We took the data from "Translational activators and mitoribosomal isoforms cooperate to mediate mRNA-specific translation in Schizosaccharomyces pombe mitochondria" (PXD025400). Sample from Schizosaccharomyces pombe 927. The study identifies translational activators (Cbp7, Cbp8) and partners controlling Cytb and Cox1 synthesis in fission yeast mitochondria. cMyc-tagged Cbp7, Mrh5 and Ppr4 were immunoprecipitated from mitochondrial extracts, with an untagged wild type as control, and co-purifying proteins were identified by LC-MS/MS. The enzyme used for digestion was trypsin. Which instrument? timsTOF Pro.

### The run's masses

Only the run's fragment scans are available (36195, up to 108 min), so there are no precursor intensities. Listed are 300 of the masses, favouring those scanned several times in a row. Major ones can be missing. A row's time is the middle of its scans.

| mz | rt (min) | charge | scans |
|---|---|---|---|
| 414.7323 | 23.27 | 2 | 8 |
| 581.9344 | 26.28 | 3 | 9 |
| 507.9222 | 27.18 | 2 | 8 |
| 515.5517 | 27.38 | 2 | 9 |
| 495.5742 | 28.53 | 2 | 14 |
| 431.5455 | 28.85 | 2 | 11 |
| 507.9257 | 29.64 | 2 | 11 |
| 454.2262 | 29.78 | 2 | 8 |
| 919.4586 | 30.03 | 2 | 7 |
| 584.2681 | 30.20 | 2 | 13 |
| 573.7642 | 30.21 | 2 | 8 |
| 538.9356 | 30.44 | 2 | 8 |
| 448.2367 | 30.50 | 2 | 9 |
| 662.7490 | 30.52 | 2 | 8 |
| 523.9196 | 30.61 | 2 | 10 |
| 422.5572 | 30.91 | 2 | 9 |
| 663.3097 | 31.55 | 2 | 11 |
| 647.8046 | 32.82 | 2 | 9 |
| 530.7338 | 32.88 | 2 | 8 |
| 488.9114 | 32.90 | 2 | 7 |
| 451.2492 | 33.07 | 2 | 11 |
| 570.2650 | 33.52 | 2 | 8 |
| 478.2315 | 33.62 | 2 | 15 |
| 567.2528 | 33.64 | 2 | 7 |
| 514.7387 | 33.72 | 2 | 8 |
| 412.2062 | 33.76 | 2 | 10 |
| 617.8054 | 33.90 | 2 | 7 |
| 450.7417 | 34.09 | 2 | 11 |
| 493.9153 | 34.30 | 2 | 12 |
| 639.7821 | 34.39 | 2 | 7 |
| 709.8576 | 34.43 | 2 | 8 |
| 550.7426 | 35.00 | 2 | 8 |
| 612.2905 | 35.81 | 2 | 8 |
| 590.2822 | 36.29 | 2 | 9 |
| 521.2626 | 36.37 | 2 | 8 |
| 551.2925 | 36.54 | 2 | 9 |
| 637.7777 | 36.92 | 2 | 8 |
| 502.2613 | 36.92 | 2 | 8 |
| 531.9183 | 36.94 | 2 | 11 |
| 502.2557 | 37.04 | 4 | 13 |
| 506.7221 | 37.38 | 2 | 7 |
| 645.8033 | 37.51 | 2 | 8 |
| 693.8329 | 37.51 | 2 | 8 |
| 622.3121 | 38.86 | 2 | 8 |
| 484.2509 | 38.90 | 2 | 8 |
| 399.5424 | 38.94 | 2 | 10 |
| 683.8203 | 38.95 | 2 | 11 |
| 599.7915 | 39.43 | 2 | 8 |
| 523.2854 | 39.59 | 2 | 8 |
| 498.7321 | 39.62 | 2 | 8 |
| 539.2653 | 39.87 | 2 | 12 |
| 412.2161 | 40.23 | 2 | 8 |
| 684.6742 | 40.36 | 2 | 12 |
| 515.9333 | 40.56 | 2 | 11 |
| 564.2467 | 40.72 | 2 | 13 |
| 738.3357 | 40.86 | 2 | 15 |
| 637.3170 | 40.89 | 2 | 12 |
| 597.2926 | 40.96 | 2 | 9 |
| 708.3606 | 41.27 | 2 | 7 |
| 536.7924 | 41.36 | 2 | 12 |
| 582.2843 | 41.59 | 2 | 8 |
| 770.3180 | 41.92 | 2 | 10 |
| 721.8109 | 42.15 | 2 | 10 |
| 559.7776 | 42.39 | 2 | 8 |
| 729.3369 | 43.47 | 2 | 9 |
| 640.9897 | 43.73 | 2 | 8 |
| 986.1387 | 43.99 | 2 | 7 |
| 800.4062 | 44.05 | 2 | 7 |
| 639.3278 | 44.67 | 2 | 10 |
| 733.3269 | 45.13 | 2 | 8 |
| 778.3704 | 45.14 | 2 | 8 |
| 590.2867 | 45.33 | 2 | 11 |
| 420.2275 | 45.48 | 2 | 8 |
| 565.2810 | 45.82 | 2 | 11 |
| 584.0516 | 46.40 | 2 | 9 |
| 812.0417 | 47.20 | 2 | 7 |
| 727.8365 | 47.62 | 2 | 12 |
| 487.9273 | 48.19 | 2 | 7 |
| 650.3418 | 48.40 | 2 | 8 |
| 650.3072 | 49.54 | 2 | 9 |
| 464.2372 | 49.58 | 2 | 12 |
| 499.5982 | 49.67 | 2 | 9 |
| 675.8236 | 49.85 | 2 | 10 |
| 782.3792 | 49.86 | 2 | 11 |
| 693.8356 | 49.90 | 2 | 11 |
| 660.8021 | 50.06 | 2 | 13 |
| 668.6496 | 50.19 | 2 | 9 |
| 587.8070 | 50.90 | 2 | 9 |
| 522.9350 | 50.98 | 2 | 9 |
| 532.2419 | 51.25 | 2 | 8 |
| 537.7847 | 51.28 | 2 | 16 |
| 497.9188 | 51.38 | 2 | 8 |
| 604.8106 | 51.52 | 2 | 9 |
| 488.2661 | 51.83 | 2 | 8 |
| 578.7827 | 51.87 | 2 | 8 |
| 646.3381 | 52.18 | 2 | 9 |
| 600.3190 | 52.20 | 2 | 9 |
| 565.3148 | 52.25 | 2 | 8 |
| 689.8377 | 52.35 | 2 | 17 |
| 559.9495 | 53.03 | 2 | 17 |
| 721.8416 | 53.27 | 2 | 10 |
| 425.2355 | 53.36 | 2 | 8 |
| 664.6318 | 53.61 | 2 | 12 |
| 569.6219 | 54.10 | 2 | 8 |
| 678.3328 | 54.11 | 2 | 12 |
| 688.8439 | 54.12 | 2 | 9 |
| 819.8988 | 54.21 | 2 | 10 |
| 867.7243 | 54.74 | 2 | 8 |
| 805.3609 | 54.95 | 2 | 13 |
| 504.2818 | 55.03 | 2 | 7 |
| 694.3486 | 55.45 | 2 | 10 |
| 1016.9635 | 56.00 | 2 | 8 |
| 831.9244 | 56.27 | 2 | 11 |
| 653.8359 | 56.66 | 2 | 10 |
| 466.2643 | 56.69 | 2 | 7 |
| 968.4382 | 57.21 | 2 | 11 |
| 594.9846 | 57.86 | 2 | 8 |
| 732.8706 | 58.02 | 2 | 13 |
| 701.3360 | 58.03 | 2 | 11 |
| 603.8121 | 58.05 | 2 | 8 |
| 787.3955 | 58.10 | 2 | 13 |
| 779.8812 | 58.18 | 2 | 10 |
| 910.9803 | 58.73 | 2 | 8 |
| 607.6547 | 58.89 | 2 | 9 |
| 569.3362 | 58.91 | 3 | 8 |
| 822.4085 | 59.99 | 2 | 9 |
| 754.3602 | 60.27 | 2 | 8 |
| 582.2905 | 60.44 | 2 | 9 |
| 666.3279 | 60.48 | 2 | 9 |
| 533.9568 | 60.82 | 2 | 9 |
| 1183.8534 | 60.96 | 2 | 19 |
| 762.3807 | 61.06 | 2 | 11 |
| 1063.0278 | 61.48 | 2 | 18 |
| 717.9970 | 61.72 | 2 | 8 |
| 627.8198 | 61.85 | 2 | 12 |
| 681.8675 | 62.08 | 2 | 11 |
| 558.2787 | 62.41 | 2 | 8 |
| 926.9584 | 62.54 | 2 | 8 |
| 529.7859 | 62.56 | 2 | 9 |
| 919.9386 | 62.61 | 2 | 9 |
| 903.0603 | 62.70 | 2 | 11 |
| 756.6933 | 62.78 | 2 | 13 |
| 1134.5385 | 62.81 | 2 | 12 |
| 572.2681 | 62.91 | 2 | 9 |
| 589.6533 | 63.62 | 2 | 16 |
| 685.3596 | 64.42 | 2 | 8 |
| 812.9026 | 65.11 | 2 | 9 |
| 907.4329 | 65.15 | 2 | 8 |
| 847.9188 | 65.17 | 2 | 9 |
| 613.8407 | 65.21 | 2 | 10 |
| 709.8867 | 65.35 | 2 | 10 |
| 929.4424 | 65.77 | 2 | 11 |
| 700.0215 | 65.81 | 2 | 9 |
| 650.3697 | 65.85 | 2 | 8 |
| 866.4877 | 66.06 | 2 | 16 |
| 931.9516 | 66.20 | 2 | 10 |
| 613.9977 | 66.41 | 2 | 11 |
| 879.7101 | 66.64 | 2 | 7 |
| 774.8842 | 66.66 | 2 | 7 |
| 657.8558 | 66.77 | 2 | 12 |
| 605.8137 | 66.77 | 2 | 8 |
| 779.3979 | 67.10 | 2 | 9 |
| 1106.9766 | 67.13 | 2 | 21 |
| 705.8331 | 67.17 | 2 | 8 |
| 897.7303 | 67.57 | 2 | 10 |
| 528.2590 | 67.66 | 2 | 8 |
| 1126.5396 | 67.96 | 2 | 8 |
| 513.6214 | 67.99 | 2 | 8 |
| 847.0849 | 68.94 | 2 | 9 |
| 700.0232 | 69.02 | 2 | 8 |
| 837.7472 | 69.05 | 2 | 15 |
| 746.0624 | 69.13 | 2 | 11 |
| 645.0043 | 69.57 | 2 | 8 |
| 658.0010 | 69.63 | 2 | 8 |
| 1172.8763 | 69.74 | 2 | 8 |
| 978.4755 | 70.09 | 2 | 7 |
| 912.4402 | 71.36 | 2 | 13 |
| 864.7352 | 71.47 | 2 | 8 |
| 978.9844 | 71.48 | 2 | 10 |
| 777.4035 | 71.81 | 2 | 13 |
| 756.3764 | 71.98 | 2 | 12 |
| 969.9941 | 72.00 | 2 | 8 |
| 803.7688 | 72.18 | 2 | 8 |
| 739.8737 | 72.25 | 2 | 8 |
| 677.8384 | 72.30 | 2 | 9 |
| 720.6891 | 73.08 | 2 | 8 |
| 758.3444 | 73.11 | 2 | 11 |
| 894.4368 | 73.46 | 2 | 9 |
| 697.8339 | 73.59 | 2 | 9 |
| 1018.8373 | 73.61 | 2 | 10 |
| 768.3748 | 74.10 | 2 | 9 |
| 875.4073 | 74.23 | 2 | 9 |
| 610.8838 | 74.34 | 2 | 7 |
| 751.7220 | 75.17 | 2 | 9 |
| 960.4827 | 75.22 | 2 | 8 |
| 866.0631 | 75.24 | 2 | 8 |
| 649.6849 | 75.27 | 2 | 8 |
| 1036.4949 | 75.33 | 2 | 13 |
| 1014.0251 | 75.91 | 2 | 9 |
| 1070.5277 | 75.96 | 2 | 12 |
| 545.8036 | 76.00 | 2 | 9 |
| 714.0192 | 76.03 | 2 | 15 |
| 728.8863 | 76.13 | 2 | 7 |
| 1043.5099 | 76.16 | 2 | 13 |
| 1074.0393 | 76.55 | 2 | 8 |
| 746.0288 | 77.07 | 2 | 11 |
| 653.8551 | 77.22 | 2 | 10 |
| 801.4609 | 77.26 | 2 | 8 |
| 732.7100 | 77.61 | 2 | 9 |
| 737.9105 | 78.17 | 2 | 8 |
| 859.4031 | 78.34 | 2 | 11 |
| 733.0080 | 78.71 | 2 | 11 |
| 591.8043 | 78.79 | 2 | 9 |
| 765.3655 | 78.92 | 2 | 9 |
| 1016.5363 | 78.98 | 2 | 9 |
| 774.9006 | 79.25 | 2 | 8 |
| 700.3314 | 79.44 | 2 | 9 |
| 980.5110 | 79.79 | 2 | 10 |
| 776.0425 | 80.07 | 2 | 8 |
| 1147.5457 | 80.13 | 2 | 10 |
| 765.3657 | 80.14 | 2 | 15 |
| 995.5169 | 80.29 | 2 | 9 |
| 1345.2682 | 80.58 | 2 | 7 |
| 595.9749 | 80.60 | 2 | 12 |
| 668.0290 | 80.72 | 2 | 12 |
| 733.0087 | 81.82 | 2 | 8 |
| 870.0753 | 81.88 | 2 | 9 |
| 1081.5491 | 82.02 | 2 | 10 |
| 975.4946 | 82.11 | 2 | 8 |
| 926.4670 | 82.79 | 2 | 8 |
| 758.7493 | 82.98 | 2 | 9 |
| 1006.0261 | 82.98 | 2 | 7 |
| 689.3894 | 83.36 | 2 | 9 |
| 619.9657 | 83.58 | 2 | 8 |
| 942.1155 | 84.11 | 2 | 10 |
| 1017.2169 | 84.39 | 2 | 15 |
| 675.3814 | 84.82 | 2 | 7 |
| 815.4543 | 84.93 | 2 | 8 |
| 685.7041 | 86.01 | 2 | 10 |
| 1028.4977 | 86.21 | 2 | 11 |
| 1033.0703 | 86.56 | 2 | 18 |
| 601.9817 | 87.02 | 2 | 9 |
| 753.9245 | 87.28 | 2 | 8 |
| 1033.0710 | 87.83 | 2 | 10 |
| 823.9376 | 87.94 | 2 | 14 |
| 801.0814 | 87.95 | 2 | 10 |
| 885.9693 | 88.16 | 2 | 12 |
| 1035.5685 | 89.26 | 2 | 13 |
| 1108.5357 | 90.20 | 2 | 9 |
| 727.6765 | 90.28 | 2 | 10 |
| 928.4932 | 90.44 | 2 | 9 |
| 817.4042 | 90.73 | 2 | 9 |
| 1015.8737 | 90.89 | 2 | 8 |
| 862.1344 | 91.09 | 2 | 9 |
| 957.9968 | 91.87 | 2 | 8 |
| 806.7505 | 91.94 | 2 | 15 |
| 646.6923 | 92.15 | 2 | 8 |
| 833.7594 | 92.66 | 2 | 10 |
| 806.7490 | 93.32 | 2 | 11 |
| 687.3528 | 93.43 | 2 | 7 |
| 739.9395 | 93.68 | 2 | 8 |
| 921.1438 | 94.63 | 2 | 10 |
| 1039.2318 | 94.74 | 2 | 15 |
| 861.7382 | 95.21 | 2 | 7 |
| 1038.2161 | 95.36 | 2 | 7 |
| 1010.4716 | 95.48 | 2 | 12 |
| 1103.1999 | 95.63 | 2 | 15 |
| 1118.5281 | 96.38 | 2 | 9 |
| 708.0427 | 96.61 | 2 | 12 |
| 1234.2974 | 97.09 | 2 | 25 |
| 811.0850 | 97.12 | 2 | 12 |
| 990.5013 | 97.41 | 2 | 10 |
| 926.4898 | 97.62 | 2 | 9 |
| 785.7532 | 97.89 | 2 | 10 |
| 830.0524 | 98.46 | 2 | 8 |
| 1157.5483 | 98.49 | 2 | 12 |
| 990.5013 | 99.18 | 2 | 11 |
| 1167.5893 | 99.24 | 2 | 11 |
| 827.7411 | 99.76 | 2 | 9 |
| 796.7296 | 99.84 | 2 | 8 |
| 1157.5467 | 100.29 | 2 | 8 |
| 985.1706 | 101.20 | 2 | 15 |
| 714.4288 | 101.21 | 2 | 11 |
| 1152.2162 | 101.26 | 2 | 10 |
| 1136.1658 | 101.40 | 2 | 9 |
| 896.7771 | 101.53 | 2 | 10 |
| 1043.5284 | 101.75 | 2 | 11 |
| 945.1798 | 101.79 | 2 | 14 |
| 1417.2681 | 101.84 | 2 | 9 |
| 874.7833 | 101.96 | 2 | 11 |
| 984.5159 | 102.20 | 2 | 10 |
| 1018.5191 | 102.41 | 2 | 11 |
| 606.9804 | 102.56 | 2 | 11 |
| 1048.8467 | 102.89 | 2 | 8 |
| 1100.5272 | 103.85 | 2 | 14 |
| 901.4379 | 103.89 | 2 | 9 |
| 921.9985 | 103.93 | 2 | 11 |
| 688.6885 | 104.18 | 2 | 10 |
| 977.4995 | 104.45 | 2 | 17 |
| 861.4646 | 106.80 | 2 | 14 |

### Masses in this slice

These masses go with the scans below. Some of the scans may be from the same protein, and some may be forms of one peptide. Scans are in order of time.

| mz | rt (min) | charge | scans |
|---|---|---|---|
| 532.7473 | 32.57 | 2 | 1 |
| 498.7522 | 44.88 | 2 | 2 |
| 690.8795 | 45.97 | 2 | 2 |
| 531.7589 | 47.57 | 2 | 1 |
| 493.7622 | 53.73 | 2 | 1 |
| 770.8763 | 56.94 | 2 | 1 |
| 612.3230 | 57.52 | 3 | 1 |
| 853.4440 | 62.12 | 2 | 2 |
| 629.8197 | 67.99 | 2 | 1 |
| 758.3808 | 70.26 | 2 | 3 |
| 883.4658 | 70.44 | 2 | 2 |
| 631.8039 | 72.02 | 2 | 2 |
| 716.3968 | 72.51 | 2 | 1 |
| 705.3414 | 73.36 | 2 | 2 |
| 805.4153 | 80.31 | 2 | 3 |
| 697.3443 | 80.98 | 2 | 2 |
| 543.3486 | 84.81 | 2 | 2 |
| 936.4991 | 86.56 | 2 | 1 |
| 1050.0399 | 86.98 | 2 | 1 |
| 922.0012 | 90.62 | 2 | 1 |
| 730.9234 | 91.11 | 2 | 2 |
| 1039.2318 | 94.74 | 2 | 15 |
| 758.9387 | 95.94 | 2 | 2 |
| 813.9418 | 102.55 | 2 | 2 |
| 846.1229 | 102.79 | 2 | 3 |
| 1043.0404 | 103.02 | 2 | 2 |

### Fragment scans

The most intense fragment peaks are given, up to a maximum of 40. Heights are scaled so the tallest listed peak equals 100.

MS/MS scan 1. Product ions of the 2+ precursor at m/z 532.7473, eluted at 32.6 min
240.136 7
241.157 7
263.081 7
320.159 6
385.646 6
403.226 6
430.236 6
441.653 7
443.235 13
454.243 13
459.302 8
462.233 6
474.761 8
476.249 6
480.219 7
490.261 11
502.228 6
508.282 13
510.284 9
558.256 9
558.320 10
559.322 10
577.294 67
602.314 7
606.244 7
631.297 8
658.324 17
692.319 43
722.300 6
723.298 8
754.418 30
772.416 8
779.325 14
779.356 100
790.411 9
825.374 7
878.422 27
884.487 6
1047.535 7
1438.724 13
Best candidate: GEVSDSSIDR
Match confidence: firm
Next best: nothing close
Source protein: Uncharacterized protein C962.01 (SPCC962.01, O14065)
Peak annotations:
- 403.226: y3
- 490.261: y4
- 577.294: y5
- 692.319: y6
- 779.356: y7
- 878.422: y8

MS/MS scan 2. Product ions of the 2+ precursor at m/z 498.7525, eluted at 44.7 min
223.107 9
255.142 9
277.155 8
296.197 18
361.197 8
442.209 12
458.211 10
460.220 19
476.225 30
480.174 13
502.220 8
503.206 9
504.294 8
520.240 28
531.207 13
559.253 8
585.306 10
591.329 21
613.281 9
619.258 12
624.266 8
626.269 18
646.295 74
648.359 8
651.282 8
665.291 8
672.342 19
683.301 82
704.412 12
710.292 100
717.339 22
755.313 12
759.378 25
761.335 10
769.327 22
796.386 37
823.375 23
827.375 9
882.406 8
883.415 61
Best candidate: LSLYDNSGK
Match confidence: firm
Next best: nothing close
Source protein: Uncharacterized protein C962.01 (SPCC962.01, O14065)
Peak annotations:
- 296.197: b3-H2O
- 442.209: y8(2+)
- 480.174: internal YDNS
- 502.220: y5-H2O
- 503.206: y5-NH3
- 520.240: y5
- 665.291: y6-H2O
- 683.301: y6
- 796.386: y7
- 883.415: y8

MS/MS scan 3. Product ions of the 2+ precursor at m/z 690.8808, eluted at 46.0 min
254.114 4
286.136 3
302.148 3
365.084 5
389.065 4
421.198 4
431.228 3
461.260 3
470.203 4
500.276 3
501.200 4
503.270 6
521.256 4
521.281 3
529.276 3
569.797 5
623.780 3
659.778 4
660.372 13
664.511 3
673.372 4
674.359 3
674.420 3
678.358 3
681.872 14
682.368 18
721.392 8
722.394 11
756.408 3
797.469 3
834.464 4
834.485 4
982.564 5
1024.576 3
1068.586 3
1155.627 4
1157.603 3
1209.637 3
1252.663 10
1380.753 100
Best candidate: KPSSFITVTTSGR
Match confidence: good
Next best: nothing close
Source protein: Uncharacterized protein C962.01 (SPCC962.01, O14065)
Peak annotations:
- 302.148: y3-NH3
- 503.270: y5-H2O
- 521.281: y5
- 529.276: b5-H2O
- 569.797: y11-NH3(2+)
- 660.372: b6
- 681.872: precursor-H2O(2+)
- 682.368: precursor-NH3(2+)
- 721.392: y7
- 834.464: y8
- 1068.586: y10
- 1155.627: y11
- 1252.663: y12
- 1380.753: precursor

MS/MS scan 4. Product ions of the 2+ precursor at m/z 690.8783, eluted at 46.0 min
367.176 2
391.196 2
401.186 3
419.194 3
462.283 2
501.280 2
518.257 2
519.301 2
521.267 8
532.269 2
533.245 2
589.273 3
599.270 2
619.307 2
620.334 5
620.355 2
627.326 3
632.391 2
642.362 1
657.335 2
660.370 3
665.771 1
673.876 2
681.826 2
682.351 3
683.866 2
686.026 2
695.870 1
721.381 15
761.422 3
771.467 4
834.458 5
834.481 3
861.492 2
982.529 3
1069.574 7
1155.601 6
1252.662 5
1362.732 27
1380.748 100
The same precursor as scan 3 and at about the same time. The peaks in common include scan 3's b6, y7, y8 and y12.
Best candidate: KPSSFITVTTSGR
Match confidence: firm
Next best: nothing close
Source protein: Uncharacterized protein C962.01 (SPCC962.01, O14065)
Peak annotations:
- 419.194: internal PSSF
- 521.267: y5
- 620.334: y6
- 642.362: b6-H2O
- 660.370: b6
- 721.381: y7
- 761.422: b7
- 834.458: y8
- 1155.601: y11
- 1252.662: y12
- 1380.748: precursor

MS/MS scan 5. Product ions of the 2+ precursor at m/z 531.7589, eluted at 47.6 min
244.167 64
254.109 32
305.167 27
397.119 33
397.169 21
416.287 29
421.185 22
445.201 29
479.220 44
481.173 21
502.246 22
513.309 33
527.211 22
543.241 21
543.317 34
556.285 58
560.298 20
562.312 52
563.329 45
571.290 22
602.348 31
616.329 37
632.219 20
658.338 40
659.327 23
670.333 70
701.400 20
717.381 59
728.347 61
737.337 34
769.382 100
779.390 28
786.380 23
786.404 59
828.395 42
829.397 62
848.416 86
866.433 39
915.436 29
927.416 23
Best candidate: EFQDLGEPK
Match confidence: firm
Next best: nothing close
Source protein: Beta-1,3-galactosyltransferase pvg3 (pvg3, Q9USX0)
Peak annotations:
- 244.167: y2
- 543.317: y5
- 658.338: y6
- 769.382: y7-NH3
- 786.404: y7

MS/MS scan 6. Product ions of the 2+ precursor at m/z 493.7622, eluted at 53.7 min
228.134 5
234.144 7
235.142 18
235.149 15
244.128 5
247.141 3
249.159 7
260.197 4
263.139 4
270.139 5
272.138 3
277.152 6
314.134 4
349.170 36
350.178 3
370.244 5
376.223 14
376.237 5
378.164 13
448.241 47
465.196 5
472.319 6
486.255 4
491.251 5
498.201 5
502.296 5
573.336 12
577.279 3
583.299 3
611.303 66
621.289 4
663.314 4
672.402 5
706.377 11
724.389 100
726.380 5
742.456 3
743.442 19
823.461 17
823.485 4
Best candidate: YVLYVDSK
Match confidence: firm
Next best: nothing close
Source protein: Uncharacterized protein C962.01 (SPCC962.01, O14065)
Peak annotations:
- 234.144: y2
- 235.142: a2
- 249.159: internal LY-CO
- 263.139: b2
- 277.152: internal LY
- 349.170: y3
- 376.223: b3
- 378.164: internal YVD
- 448.241: y4
- 465.196: internal YVDS
- 491.251: internal LYVD
- 611.303: y5
- 706.377: y6-H2O
- 724.389: y6
- 823.461: y7

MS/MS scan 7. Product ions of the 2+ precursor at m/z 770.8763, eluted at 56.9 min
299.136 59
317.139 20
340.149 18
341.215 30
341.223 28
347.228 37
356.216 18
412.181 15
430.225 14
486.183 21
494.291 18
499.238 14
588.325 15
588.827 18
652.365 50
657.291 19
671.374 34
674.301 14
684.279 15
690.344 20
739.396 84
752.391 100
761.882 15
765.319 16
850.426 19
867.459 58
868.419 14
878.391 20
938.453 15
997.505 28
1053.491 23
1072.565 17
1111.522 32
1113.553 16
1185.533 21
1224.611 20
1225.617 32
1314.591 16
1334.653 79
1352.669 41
Best candidate: STQIDEQSSAFLSK
Match confidence: firm
Next best: nothing close
Source protein: Eukaryotic translation initiation factor 3 subunit H (eif3h, Q9UT48)
Peak annotations:
- 299.136: b3-H2O
- 347.228: y3
- 430.225: b4
- 494.291: y4
- 652.365: y6
- 674.301: b6
- 739.396: y7
- 761.882: precursor-H2O(2+)
- 850.426: y8-NH3
- 867.459: y8
- 1111.522: y10
- 1224.611: y11
- 1334.653: y12-H2O
- 1352.669: y12
Likely also present: ILEMDADPQGEPPK (2+), giving y3 341.215, b3 356.216, y7 752.391, y9 938.453

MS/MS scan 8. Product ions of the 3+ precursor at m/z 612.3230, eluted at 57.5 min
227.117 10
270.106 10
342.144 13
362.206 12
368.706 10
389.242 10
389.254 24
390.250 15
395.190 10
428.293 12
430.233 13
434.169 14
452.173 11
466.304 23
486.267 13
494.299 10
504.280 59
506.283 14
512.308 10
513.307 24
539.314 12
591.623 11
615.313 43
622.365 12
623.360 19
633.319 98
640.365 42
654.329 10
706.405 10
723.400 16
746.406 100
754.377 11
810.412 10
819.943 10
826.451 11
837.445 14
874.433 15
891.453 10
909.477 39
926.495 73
Best candidate: none found

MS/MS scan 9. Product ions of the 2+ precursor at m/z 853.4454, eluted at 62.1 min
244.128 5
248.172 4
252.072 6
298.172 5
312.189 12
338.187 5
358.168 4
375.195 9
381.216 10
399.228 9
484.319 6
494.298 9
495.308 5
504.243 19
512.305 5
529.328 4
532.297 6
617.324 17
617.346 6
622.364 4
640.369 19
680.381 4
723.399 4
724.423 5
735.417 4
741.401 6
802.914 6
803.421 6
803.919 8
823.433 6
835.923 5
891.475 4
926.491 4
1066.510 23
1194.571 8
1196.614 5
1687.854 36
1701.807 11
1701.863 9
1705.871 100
Best candidate: TPISLQTNAYIENNK
Match confidence: firm
Next best: nothing close
Source protein: Uncharacterized protein C962.01 (SPCC962.01, O14065)
Peak annotations:
- 244.128: y2-NH3
- 312.189: b3
- 358.168: y3-NH3
- 375.195: y3
- 381.216: b4-H2O
- 399.228: b4
- 494.298: b5-H2O
- 504.243: y4
- 512.305: b5
- 617.324: y5
- 622.364: b6-H2O
- 640.369: b6
- 723.399: b7-H2O
- 741.401: b7
- 802.914: y14(2+)
- 803.421: y14(2+)+i
- 803.919: y14(2+)+2i
- 926.491: b9
- 1066.510: y9
- 1194.571: y10
- 1705.871: precursor

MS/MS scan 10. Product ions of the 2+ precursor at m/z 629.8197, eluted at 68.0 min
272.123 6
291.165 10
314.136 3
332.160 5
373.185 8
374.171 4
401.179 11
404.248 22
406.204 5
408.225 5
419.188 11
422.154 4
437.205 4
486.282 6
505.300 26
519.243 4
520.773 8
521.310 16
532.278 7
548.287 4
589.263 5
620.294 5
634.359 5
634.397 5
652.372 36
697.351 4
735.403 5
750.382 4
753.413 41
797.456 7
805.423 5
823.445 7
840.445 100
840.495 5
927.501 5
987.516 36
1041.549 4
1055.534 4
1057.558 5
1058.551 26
Best candidate: EAAFSTFTLGSK
Match confidence: firm
Next best: nothing close
Source protein: Uncharacterized protein C962.01 (SPCC962.01, O14065)
Peak annotations:
- 272.123: b3
- 291.165: y3
- 401.179: b4-H2O
- 404.248: y4
- 419.188: b4
- 437.205: internal STFT
- 505.300: y5
- 520.773: y10-H2O(2+)
- 589.263: b6-H2O
- 634.359: y6-H2O
- 652.372: y6
- 735.403: y7-H2O
- 753.413: y7
- 840.445: y8
- 987.516: y9
- 1058.551: y10
Likely also present: TTEEYIINFK (2+), giving y3 408.225, y4 521.310, y6 797.456, y8 1055.534

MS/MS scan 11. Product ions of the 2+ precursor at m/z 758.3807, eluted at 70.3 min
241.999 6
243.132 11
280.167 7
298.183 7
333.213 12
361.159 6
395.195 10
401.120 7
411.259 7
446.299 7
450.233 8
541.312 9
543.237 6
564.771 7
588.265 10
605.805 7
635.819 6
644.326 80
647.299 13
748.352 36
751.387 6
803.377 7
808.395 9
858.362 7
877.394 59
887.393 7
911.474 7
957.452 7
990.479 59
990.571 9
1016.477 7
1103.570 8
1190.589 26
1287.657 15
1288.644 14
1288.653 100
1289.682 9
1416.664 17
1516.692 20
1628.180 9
Best candidate: VEPSILETYSSYK
Match confidence: firm
Next best: nothing close
Source protein: Uncharacterized protein C962.01 (SPCC962.01, O14065)
Peak annotations:
- 243.132: internal LE
- 395.195: b4-H2O
- 411.259: internal PSIL
- 635.819: y11-NH3(2+)
- 644.326: y11(2+)
- 647.299: y5
- 748.352: y6
- 877.394: y7
- 990.479: y8
- 1103.570: y9
- 1190.589: y10
- 1287.657: y11
- 1416.664: y12

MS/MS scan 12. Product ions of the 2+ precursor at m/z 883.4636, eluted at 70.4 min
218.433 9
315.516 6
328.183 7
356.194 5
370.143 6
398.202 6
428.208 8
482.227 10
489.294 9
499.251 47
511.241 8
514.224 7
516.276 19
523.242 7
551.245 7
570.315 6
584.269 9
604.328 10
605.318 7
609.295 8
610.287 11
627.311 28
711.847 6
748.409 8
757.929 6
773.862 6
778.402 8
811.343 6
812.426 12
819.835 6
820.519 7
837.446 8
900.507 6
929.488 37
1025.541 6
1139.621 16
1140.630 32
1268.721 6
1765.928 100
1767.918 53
Best candidate: AAENLQPLPLDDWKR
Match confidence: good
Next best: nothing close
Source protein: Eukaryotic translation initiation factor 3 subunit H (eif3h, Q9UT48)
Peak annotations:
- 356.194: internal NLQ
- 482.227: b5-NH3
- 489.294: y3
- 499.251: b5
- 570.315: y9(2+)
- 609.295: b6-H2O
- 610.287: b6-NH3
- 627.311: b6
- 812.426: y13(2+)
- 837.446: b8
- 929.488: y7
- 1025.541: y8-NH3
- 1139.621: y9
- 1765.928: precursor

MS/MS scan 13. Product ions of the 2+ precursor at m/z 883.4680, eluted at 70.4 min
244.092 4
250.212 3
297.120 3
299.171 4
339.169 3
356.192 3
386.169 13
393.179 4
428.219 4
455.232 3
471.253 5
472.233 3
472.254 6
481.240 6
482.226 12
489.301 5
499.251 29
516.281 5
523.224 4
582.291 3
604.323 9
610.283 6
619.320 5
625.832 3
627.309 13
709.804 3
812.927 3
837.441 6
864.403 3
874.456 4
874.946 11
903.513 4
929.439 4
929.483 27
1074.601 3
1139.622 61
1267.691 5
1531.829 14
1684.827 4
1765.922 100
The same precursor as scan 12 and at about the same time. Recurring here: that scan's b5, b6, b8, y3, y7 and y9.
Best candidate: AAENLQPLPLDDWKR
Match confidence: good
Next best: nothing close
Source protein: Eukaryotic translation initiation factor 3 subunit H (eif3h, Q9UT48)
Peak annotations:
- 244.092: internal EN
- 356.192: internal NLQ
- 386.169: b4
- 481.240: b5-H2O
- 482.226: b5-NH3
- 489.301: y3
- 499.251: b5
- 604.323: y4
- 610.283: b6-NH3
- 625.832: y10-NH3(2+)
- 627.309: b6
- 837.441: b8
- 874.456: precursor-H2O(2+)
- 874.946: precursor-NH3(2+)
- 929.483: y7
- 1139.622: y9
- 1267.691: y10
- 1765.922: precursor

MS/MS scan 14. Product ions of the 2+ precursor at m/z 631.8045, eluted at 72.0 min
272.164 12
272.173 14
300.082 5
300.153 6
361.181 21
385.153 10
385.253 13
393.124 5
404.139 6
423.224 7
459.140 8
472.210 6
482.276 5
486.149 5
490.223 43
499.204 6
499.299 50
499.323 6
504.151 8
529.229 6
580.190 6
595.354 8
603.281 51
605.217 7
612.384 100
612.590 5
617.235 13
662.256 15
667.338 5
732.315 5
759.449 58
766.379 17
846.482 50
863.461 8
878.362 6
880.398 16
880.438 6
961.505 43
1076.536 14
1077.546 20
Best candidate: ADDDSFLNLPR
Match confidence: firm
Next best: nothing close
Source protein: Beta-1,3-galactosyltransferase pvg3 (pvg3, Q9USX0)
Peak annotations:
- 272.173: y2
- 385.253: y3
- 482.276: y4-NH3
- 486.149: b5-H2O
- 499.299: y4
- 504.151: b5
- 595.354: y5-NH3
- 612.384: y5
- 759.449: y6
- 846.482: y7
- 878.362: b8
- 961.505: y8
- 1076.536: y9

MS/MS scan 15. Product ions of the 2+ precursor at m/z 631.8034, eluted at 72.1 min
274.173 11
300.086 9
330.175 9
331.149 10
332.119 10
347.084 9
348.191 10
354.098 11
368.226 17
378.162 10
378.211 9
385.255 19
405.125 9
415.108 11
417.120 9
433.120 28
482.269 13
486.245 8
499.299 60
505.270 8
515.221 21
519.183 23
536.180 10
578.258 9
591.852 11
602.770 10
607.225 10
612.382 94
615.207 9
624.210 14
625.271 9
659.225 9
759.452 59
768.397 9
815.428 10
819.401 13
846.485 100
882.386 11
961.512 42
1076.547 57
Same precursor as scan 14 and at about the same time. Shared peaks include scan 14's y3, y4, y5, y6, y7, y8 and y9.
Best candidate: ADDDSFLNLPR
Match confidence: firm
Next best: nothing close
Source protein: Beta-1,3-galactosyltransferase pvg3 (pvg3, Q9USX0)
Peak annotations:
- 348.191: internal SFL
- 368.226: y3-NH3
- 385.255: y3
- 433.120: internal DDDS
- 482.269: y4-NH3
- 499.299: y4
- 612.382: y5
- 759.452: y6
- 846.485: y7
- 961.512: y8
- 1076.547: y9

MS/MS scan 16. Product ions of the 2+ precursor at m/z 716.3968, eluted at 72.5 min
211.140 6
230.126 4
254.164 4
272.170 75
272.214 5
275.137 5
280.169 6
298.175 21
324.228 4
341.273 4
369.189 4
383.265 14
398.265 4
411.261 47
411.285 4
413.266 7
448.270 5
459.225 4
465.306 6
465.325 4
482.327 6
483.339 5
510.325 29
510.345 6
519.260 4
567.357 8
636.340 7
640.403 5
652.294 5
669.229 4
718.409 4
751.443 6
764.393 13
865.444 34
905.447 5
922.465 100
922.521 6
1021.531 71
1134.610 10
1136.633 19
Best candidate: SPILVGTTYIDPR
Match confidence: firm
Next best: nothing close
Source protein: Uncharacterized protein C962.01 (SPCC962.01, O14065)
Peak annotations:
- 272.170: y2
- 280.169: b3-H2O
- 298.175: b3
- 324.228: internal PIL
- 369.189: y3-H2O
- 383.265: a4
- 411.261: b4
- 510.325: b5
- 567.357: b6
- 751.443: b8-H2O
- 764.393: y6
- 865.444: y7
- 905.447: y8-NH3
- 922.465: y8
- 1021.531: y9
- 1134.610: y10

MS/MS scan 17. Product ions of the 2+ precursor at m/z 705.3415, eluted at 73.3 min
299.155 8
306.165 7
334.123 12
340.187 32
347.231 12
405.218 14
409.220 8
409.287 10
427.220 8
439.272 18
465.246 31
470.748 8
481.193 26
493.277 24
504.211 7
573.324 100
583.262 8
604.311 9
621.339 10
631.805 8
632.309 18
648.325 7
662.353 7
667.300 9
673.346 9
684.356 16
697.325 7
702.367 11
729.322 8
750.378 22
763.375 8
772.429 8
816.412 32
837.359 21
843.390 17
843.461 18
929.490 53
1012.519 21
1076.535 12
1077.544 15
Best candidate: FWM[+15.9949]LNEPEISK
Match confidence: firm
Next best: nothing close
Source protein: Uncharacterized protein C962.01 (SPCC962.01, O14065)
Peak annotations:
- 306.165: a2
- 334.123: internal WM[+15.9949]
- 340.187: internal PEI
- 347.231: y3
- 427.220: internal PEIS
- 465.246: y8(2+)
- 481.193: b3
- 504.211: internal M[+15.9949]LNE
- 573.324: y5
- 631.805: y10(2+)
- 673.346: precursor-CH4SO(2+)
- 684.356: y6-H2O
- 702.367: y6
- 816.412: y7
- 837.359: b6
- 929.490: y8
- 1076.535: y9
- 1077.544: y9+i

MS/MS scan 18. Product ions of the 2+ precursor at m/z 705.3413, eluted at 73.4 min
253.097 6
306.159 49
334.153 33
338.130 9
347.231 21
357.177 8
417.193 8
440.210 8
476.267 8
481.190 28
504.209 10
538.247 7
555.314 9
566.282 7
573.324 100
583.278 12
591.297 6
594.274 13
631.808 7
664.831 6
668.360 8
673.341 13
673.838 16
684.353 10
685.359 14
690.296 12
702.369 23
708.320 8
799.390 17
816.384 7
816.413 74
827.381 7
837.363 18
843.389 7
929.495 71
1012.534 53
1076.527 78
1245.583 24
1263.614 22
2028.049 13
Same precursor as scan 17 and at about the same time. The peaks in common include that scan's b6, y3, y5, y6, y7, y8, y9 and y10(2+).
Best candidate: FWM[+15.9949]LNEPEISK
Match confidence: firm
Next best: nothing close
Source protein: Uncharacterized protein C962.01 (SPCC962.01, O14065)
Peak annotations:
- 306.159: a2
- 334.153: b2
- 347.231: y3
- 357.177: internal LNE
- 417.193: b3-CH4SO
- 476.267: y4
- 481.190: b3
- 504.209: internal M[+15.9949]LNE
- 555.314: y5-H2O
- 566.282: a4
- 573.324: y5
- 594.274: b4
- 631.808: y10(2+)
- 673.341: precursor-CH4SO(2+)
- 673.838: precursor-CH4SO(2+)+i
- 684.353: y6-H2O
- 702.369: y6
- 708.320: b5
- 799.390: y7-NH3
- 816.413: y7
- 837.363: b6
- 929.495: y8
- 1012.534: y9-CH4SO
- 1076.527: y9

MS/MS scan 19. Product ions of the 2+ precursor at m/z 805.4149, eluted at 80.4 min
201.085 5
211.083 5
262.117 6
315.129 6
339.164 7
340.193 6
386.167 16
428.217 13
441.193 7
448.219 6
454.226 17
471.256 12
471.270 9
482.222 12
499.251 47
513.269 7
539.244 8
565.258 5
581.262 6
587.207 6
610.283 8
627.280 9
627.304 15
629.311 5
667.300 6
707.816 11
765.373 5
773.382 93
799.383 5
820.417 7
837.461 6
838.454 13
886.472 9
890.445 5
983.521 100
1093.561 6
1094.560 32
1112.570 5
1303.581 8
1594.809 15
Against scan 12, the neutral mass is about 156.10 Da lighter. The peaks in common include that scan's b5 and b6. Shifted by that mass: that scan's y7 to 773.382 (y6 here), y9 to 983.521 (y8 here).
Best candidate: AAENLQPLPLDDWK
Match confidence: good
Next best: nothing close
Source protein: Eukaryotic translation initiation factor 3 subunit H (eif3h, Q9UT48)
Peak annotations:
- 201.085: internal AE
- 315.129: internal AEN
- 386.167: b4
- 428.217: internal AENL
- 448.219: y3
- 471.256: a5
- 482.222: b5-NH3
- 499.251: b5
- 610.283: b6-NH3
- 627.280: internal PLDDW
- 627.304: b6
- 773.382: y6
- 820.417: b8-NH3
- 886.472: y7
- 983.521: y8
- 1093.561: y9-H2O
- 1094.560: y9-NH3

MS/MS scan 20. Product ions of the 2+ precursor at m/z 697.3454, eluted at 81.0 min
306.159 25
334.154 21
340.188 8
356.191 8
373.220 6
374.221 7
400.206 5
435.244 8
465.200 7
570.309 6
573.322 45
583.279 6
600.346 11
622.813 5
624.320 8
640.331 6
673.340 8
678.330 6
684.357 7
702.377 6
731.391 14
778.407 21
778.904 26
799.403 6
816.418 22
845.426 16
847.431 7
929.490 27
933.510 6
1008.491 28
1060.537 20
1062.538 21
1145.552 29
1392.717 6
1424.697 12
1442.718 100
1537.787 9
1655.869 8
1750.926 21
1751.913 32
Compared with scan 18, this peptide measures about 15.99 Da lighter. The peaks in common include scan 18's b2, y5, y6, y7 and y8. Shifted by that mass: that scan's b3 to 465.200, y9 to 1060.537.
Best candidate: FWMLNEPEISK
Match confidence: firm
Next best: nothing close
Source protein: Uncharacterized protein C962.01 (SPCC962.01, O14065)
Peak annotations:
- 306.159: a2
- 334.154: b2
- 340.188: internal PEI
- 465.200: b3
- 573.322: y5
- 684.357: y6-H2O
- 702.377: y6
- 816.418: y7
- 929.490: y8
- 1060.537: y9

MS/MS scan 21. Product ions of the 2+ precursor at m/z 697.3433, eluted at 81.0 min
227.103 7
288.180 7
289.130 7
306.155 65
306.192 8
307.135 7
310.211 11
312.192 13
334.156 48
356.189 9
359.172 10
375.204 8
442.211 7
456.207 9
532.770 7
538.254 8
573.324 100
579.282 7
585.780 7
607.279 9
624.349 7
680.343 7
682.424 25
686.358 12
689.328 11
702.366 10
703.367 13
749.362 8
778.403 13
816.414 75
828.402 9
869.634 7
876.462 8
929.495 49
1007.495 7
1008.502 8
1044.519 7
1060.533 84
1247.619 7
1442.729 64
The same precursor as scan 20 and at about the same time. Shared peaks include that scan's b2, y5, y6, y7, y8 and y9.
Best candidate: FWMLNEPEISK
Match confidence: firm
Next best: nothing close
Source protein: Uncharacterized protein C962.01 (SPCC962.01, O14065)
Peak annotations:
- 227.103: internal EP
- 334.156: b2
- 359.172: internal MLN
- 573.324: y5
- 702.366: y6
- 816.414: y7
- 929.495: y8
- 1060.533: y9

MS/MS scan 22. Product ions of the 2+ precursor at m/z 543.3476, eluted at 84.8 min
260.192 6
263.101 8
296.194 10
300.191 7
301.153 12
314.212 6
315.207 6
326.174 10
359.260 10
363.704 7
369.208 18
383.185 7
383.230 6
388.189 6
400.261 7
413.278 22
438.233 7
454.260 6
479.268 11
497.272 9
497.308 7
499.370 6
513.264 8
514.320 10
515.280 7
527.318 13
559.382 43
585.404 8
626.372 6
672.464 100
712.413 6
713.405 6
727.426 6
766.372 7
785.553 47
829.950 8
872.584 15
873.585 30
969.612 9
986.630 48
Best candidate: VNSLISLVIK
Match confidence: firm
Next best: nothing close
Source protein: Uncharacterized protein C962.01 (SPCC962.01, O14065)
Peak annotations:
- 260.192: y2
- 300.191: internal SLV
- 301.153: b3
- 359.260: y3
- 413.278: internal ISLV
- 527.318: b5
- 559.382: y5
- 672.464: y6
- 727.426: b7
- 785.553: y7
- 872.584: y8
- 969.612: y9-NH3
- 986.630: y9

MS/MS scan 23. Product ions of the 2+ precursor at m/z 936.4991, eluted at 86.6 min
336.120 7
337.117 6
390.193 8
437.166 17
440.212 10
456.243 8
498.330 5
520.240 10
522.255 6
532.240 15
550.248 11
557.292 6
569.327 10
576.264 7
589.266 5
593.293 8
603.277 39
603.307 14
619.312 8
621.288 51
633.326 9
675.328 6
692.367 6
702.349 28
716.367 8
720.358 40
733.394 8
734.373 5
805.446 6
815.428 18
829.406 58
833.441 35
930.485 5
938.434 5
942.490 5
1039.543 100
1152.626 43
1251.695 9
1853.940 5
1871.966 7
Best candidate: TYGDLAVLPIPENVDAGK
Match confidence: firm
Next best: nothing close
Source protein: Beta-1,3-galactosyltransferase pvg3 (pvg3, Q9USX0)
Peak annotations:
- 336.120: internal YGD
- 437.166: b4
- 440.212: internal PENV
- 522.255: a5
- 532.240: b5-H2O
- 550.248: b5
- 593.293: a6
- 603.277: b6-H2O
- 603.307: y6
- 621.288: b6
- 702.349: b7-H2O
- 720.358: b7
- 805.446: a8
- 815.428: b8-H2O
- 829.406: y8
- 833.441: b8
- 930.485: b9
- 942.490: y9
- 1039.543: y10
- 1152.626: y11
- 1251.695: y12
- 1871.966: precursor

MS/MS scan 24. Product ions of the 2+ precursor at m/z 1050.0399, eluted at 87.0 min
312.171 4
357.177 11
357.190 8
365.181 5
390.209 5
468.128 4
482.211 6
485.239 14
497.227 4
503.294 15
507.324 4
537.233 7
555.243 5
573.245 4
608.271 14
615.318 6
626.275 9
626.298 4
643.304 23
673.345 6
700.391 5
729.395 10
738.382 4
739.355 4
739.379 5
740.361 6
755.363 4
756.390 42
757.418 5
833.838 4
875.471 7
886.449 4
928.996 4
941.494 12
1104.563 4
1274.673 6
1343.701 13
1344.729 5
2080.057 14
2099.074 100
Best candidate: QDLQSALPSDAVSNAVIGWK
Match confidence: good
Next best: nothing close
Source protein: Uncharacterized protein C962.01 (SPCC962.01, O14065)
Peak annotations:
- 357.177: b3
- 357.190: internal IGW
- 390.209: y3
- 485.239: b4
- 503.294: y4
- 555.243: b5-NH3
- 615.318: y12-NH3(2+)
- 626.275: b6-NH3
- 643.304: b6
- 738.382: b7-H2O
- 739.355: b7-NH3
- 756.390: b7
- 1343.701: y13
- 2099.074: precursor

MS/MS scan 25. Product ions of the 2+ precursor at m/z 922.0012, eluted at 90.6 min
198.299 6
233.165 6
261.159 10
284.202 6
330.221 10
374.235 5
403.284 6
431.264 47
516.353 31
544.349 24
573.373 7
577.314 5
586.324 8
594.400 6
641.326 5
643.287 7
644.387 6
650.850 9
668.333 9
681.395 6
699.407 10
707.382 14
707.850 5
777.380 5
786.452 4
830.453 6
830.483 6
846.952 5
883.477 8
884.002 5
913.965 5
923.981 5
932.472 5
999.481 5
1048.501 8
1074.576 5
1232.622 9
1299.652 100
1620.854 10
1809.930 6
Best candidate: FILGLPENEQELATIR
Match confidence: good
Next best: nothing close
Source protein: Beta-1,3-galactosyltransferase pvg3 (pvg3, Q9USX0)
Peak annotations:
- 233.165: a2
- 261.159: b2
- 431.264: b4
- 516.353: a5
- 544.349: b5
- 573.373: y5
- 641.326: y11-H2O(2+)
- 830.483: y7
- 1299.652: y11

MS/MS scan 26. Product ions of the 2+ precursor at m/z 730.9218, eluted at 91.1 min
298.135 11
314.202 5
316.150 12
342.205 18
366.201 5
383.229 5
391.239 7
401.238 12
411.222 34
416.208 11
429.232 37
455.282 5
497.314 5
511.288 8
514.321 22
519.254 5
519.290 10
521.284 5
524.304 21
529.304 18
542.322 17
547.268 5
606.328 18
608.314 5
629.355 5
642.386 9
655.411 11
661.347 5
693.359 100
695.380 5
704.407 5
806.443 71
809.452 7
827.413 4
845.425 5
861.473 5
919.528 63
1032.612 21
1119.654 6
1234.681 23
Best candidate: LLDSLLISSQIMK
Match confidence: firm
Next best: nothing close
Source protein: Eukaryotic translation initiation factor 3 subunit H (eif3h, Q9UT48)
Peak annotations:
- 314.202: a3
- 316.150: internal LDS
- 342.205: b3
- 391.239: y3
- 401.238: a4
- 411.222: b4-H2O
- 429.232: b4
- 514.321: a5
- 519.290: y4
- 524.304: b5-H2O
- 542.322: b5
- 606.328: y5
- 655.411: b6
- 693.359: y6
- 806.443: y7
- 919.528: y8
- 1032.612: y9
- 1119.654: y10
- 1234.681: y11

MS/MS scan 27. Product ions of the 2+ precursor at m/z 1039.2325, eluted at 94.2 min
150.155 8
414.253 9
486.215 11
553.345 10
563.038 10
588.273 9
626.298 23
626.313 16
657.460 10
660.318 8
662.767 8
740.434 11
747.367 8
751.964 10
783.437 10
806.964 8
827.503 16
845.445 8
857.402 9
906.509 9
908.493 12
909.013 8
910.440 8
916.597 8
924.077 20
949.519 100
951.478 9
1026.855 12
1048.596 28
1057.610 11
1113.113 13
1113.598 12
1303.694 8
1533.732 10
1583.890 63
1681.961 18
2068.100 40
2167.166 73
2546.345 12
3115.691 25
Best candidate: no reliable match

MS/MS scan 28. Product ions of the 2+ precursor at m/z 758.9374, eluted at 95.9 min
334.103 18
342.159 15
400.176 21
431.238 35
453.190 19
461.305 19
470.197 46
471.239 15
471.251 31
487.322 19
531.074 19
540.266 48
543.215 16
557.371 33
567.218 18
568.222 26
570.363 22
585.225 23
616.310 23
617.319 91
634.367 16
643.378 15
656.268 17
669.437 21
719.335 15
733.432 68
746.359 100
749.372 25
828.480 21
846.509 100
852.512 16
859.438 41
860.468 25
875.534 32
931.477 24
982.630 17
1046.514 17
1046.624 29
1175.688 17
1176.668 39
Best candidate: VELESLLVM[+15.9949]NIIK
Match confidence: firm
Next best: nothing close
Source protein: Eukaryotic translation initiation factor 3 subunit H (eif3h, Q9UT48)
Peak annotations:
- 471.239: b4
- 487.322: y4
- 540.266: b5-H2O
- 570.363: y5-CH4SO
- 634.367: y5
- 733.432: y6
- 846.509: y7
- 982.630: y9-CH4SO
- 1046.624: y9
- 1175.688: y10

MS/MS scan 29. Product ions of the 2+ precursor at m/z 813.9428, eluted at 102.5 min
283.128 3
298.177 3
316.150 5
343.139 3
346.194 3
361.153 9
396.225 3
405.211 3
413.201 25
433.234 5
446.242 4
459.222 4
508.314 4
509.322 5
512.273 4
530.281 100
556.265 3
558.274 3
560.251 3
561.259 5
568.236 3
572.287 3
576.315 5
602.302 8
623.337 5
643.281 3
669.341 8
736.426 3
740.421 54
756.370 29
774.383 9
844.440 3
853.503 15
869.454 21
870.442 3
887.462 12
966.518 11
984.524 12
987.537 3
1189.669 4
Best candidate: LSC[+57.0215]LQATIPLPSLDV
Match confidence: firm
Next best: nothing close
Source protein: Beta-1,3-galactosyltransferase pvg3 (pvg3, Q9USX0)
Peak annotations:
- 298.177: internal LPS
- 316.150: internal SLD
- 343.139: b3-H2O
- 346.194: y3
- 361.153: b3
- 413.201: internal PSLD
- 433.234: y4
- 508.314: internal PLPSL
- 512.273: y5-H2O
- 530.281: y5
- 602.302: b5
- 623.337: internal PLPSLD
- 740.421: y7
- 756.370: b7-H2O
- 774.383: b7
- 853.503: y8
- 869.454: b8-H2O
- 870.442: b8-NH3
- 887.462: b8
- 966.518: b9-H2O
- 984.524: b9

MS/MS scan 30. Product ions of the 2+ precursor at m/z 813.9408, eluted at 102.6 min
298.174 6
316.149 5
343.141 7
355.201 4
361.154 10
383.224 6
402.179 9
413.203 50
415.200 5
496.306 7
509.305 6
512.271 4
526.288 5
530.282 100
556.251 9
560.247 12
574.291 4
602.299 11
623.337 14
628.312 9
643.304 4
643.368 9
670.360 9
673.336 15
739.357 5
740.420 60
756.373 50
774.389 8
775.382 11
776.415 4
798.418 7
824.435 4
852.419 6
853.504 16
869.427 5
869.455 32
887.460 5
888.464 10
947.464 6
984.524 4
The same precursor as scan 29 and at about the same time. Recurring here: scan 29's b3, b5, b7, b8, b9, y5, y7 and y8.
Best candidate: LSC[+57.0215]LQATIPLPSLDV
Match confidence: firm
Next best: nothing close
Source protein: Beta-1,3-galactosyltransferase pvg3 (pvg3, Q9USX0)
Peak annotations:
- 298.174: internal LPS
- 316.149: internal SLD
- 343.141: b3-H2O
- 361.154: b3
- 402.179: internal C[+57.0215]LQ
- 413.203: internal PSLD
- 512.271: y5-H2O
- 530.282: y5
- 602.299: b5
- 623.337: internal PLPSLD
- 643.368: y6
- 673.336: b6
- 740.420: y7
- 756.373: b7-H2O
- 774.389: b7
- 853.504: y8
- 869.455: b8-H2O
- 887.460: b8
- 984.524: b9

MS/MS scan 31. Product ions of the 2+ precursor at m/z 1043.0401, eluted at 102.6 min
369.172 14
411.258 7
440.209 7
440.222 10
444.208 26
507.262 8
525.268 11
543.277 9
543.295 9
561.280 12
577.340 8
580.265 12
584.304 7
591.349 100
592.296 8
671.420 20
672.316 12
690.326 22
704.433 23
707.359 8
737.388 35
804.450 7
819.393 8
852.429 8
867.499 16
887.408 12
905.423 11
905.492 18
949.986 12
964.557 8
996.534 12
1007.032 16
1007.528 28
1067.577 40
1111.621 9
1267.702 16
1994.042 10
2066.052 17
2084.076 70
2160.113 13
Best candidate: SVSTSVEQSIAEYLPSFIK
Match confidence: firm
Next best: nothing close
Source protein: Uncharacterized protein C962.01 (SPCC962.01, O14065)
Peak annotations:
- 444.208: b5-H2O
- 543.277: b6-H2O
- 561.280: b6
- 591.349: y5
- 672.316: b7-H2O
- 690.326: b7
- 704.433: y6
- 867.499: y7
- 887.408: b9-H2O
- 905.423: b9
- 949.986: y17(2+)
- 996.534: y8
- 1067.577: y9
- 1267.702: y11

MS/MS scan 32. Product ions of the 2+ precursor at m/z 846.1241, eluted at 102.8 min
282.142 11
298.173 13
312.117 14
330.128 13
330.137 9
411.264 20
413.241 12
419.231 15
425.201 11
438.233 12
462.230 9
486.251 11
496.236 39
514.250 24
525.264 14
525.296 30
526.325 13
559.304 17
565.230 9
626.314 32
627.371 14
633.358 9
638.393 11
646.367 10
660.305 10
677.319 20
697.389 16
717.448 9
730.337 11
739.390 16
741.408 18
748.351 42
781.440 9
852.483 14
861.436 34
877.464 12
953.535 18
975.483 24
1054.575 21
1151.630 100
Best candidate: no reliable match

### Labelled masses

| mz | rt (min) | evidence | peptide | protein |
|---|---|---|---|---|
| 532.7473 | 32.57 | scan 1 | GEVSDSSIDR | SPCC962.01 |
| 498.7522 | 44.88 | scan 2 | LSLYDNSGK | SPCC962.01 |
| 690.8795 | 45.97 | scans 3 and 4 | KPSSFITVTTSGR | SPCC962.01 |
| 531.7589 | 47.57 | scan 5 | EFQDLGEPK | pvg3 |
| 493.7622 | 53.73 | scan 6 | YVLYVDSK | SPCC962.01 |
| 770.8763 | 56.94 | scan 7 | STQIDEQSSAFLSK | eif3h |
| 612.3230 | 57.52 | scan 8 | unassigned | - |
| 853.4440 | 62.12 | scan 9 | TPISLQTNAYIENNK | SPCC962.01 |
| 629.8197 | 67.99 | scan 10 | EAAFSTFTLGSK | SPCC962.01 |
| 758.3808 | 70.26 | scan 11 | VEPSILETYSSYK | SPCC962.01 |
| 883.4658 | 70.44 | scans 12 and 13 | AAENLQPLPLDDWKR | eif3h |
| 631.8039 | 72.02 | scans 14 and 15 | ADDDSFLNLPR | pvg3 |
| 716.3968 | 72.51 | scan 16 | SPILVGTTYIDPR | SPCC962.01 |
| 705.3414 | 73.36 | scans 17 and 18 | FWM[+15.9949]LNEPEISK | SPCC962.01 |
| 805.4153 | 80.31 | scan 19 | AAENLQPLPLDDWK | eif3h |
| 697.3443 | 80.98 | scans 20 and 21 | FWMLNEPEISK | SPCC962.01 |
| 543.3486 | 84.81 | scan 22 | VNSLISLVIK | SPCC962.01 |
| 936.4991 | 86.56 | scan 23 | TYGDLAVLPIPENVDAGK | pvg3 |
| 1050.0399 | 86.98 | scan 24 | QDLQSALPSDAVSNAVIGWK | SPCC962.01 |
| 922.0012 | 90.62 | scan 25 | FILGLPENEQELATIR | pvg3 |
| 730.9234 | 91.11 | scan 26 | LLDSLLISSQIMK | eif3h |
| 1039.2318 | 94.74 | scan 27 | unassigned | - |
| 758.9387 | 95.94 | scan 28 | VELESLLVM[+15.9949]NIIK | eif3h |
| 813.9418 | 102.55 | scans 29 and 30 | LSC[+57.0215]LQATIPLPSLDV | pvg3 |
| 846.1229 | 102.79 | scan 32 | unassigned | - |
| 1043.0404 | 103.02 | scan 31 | SVSTSVEQSIAEYLPSFIK | SPCC962.01 |

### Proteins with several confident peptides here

- Scans 1, 2, 3, 4, 6, 9, 10, 11, 16, 17, 18, 20, 21, 22, 24 and 31: 12 peptides of Uncharacterized protein C962.01 (SPCC962.01, O14065). These scans cover residues 137-156, 184-196, 280-321, 364-373, 496-518, 551-572, 651-658 and 671-685 of its 1429 residues.
- Scans 5, 14, 15, 23, 25, 29 and 30: 5 peptides of Beta-1,3-galactosyltransferase pvg3 (pvg3, Q9USX0). These scans cover residues 104-119, 124-141, 193-201, 210-220 and 364-378 of its 378 residues.
- Scans 7, 12, 13, 19, 26 and 28: 5 peptides of Eukaryotic translation initiation factor 3 subunit H (eif3h, Q9UT48). These scans cover residues 20-32, 297-311 and 321-347 of its 357 residues.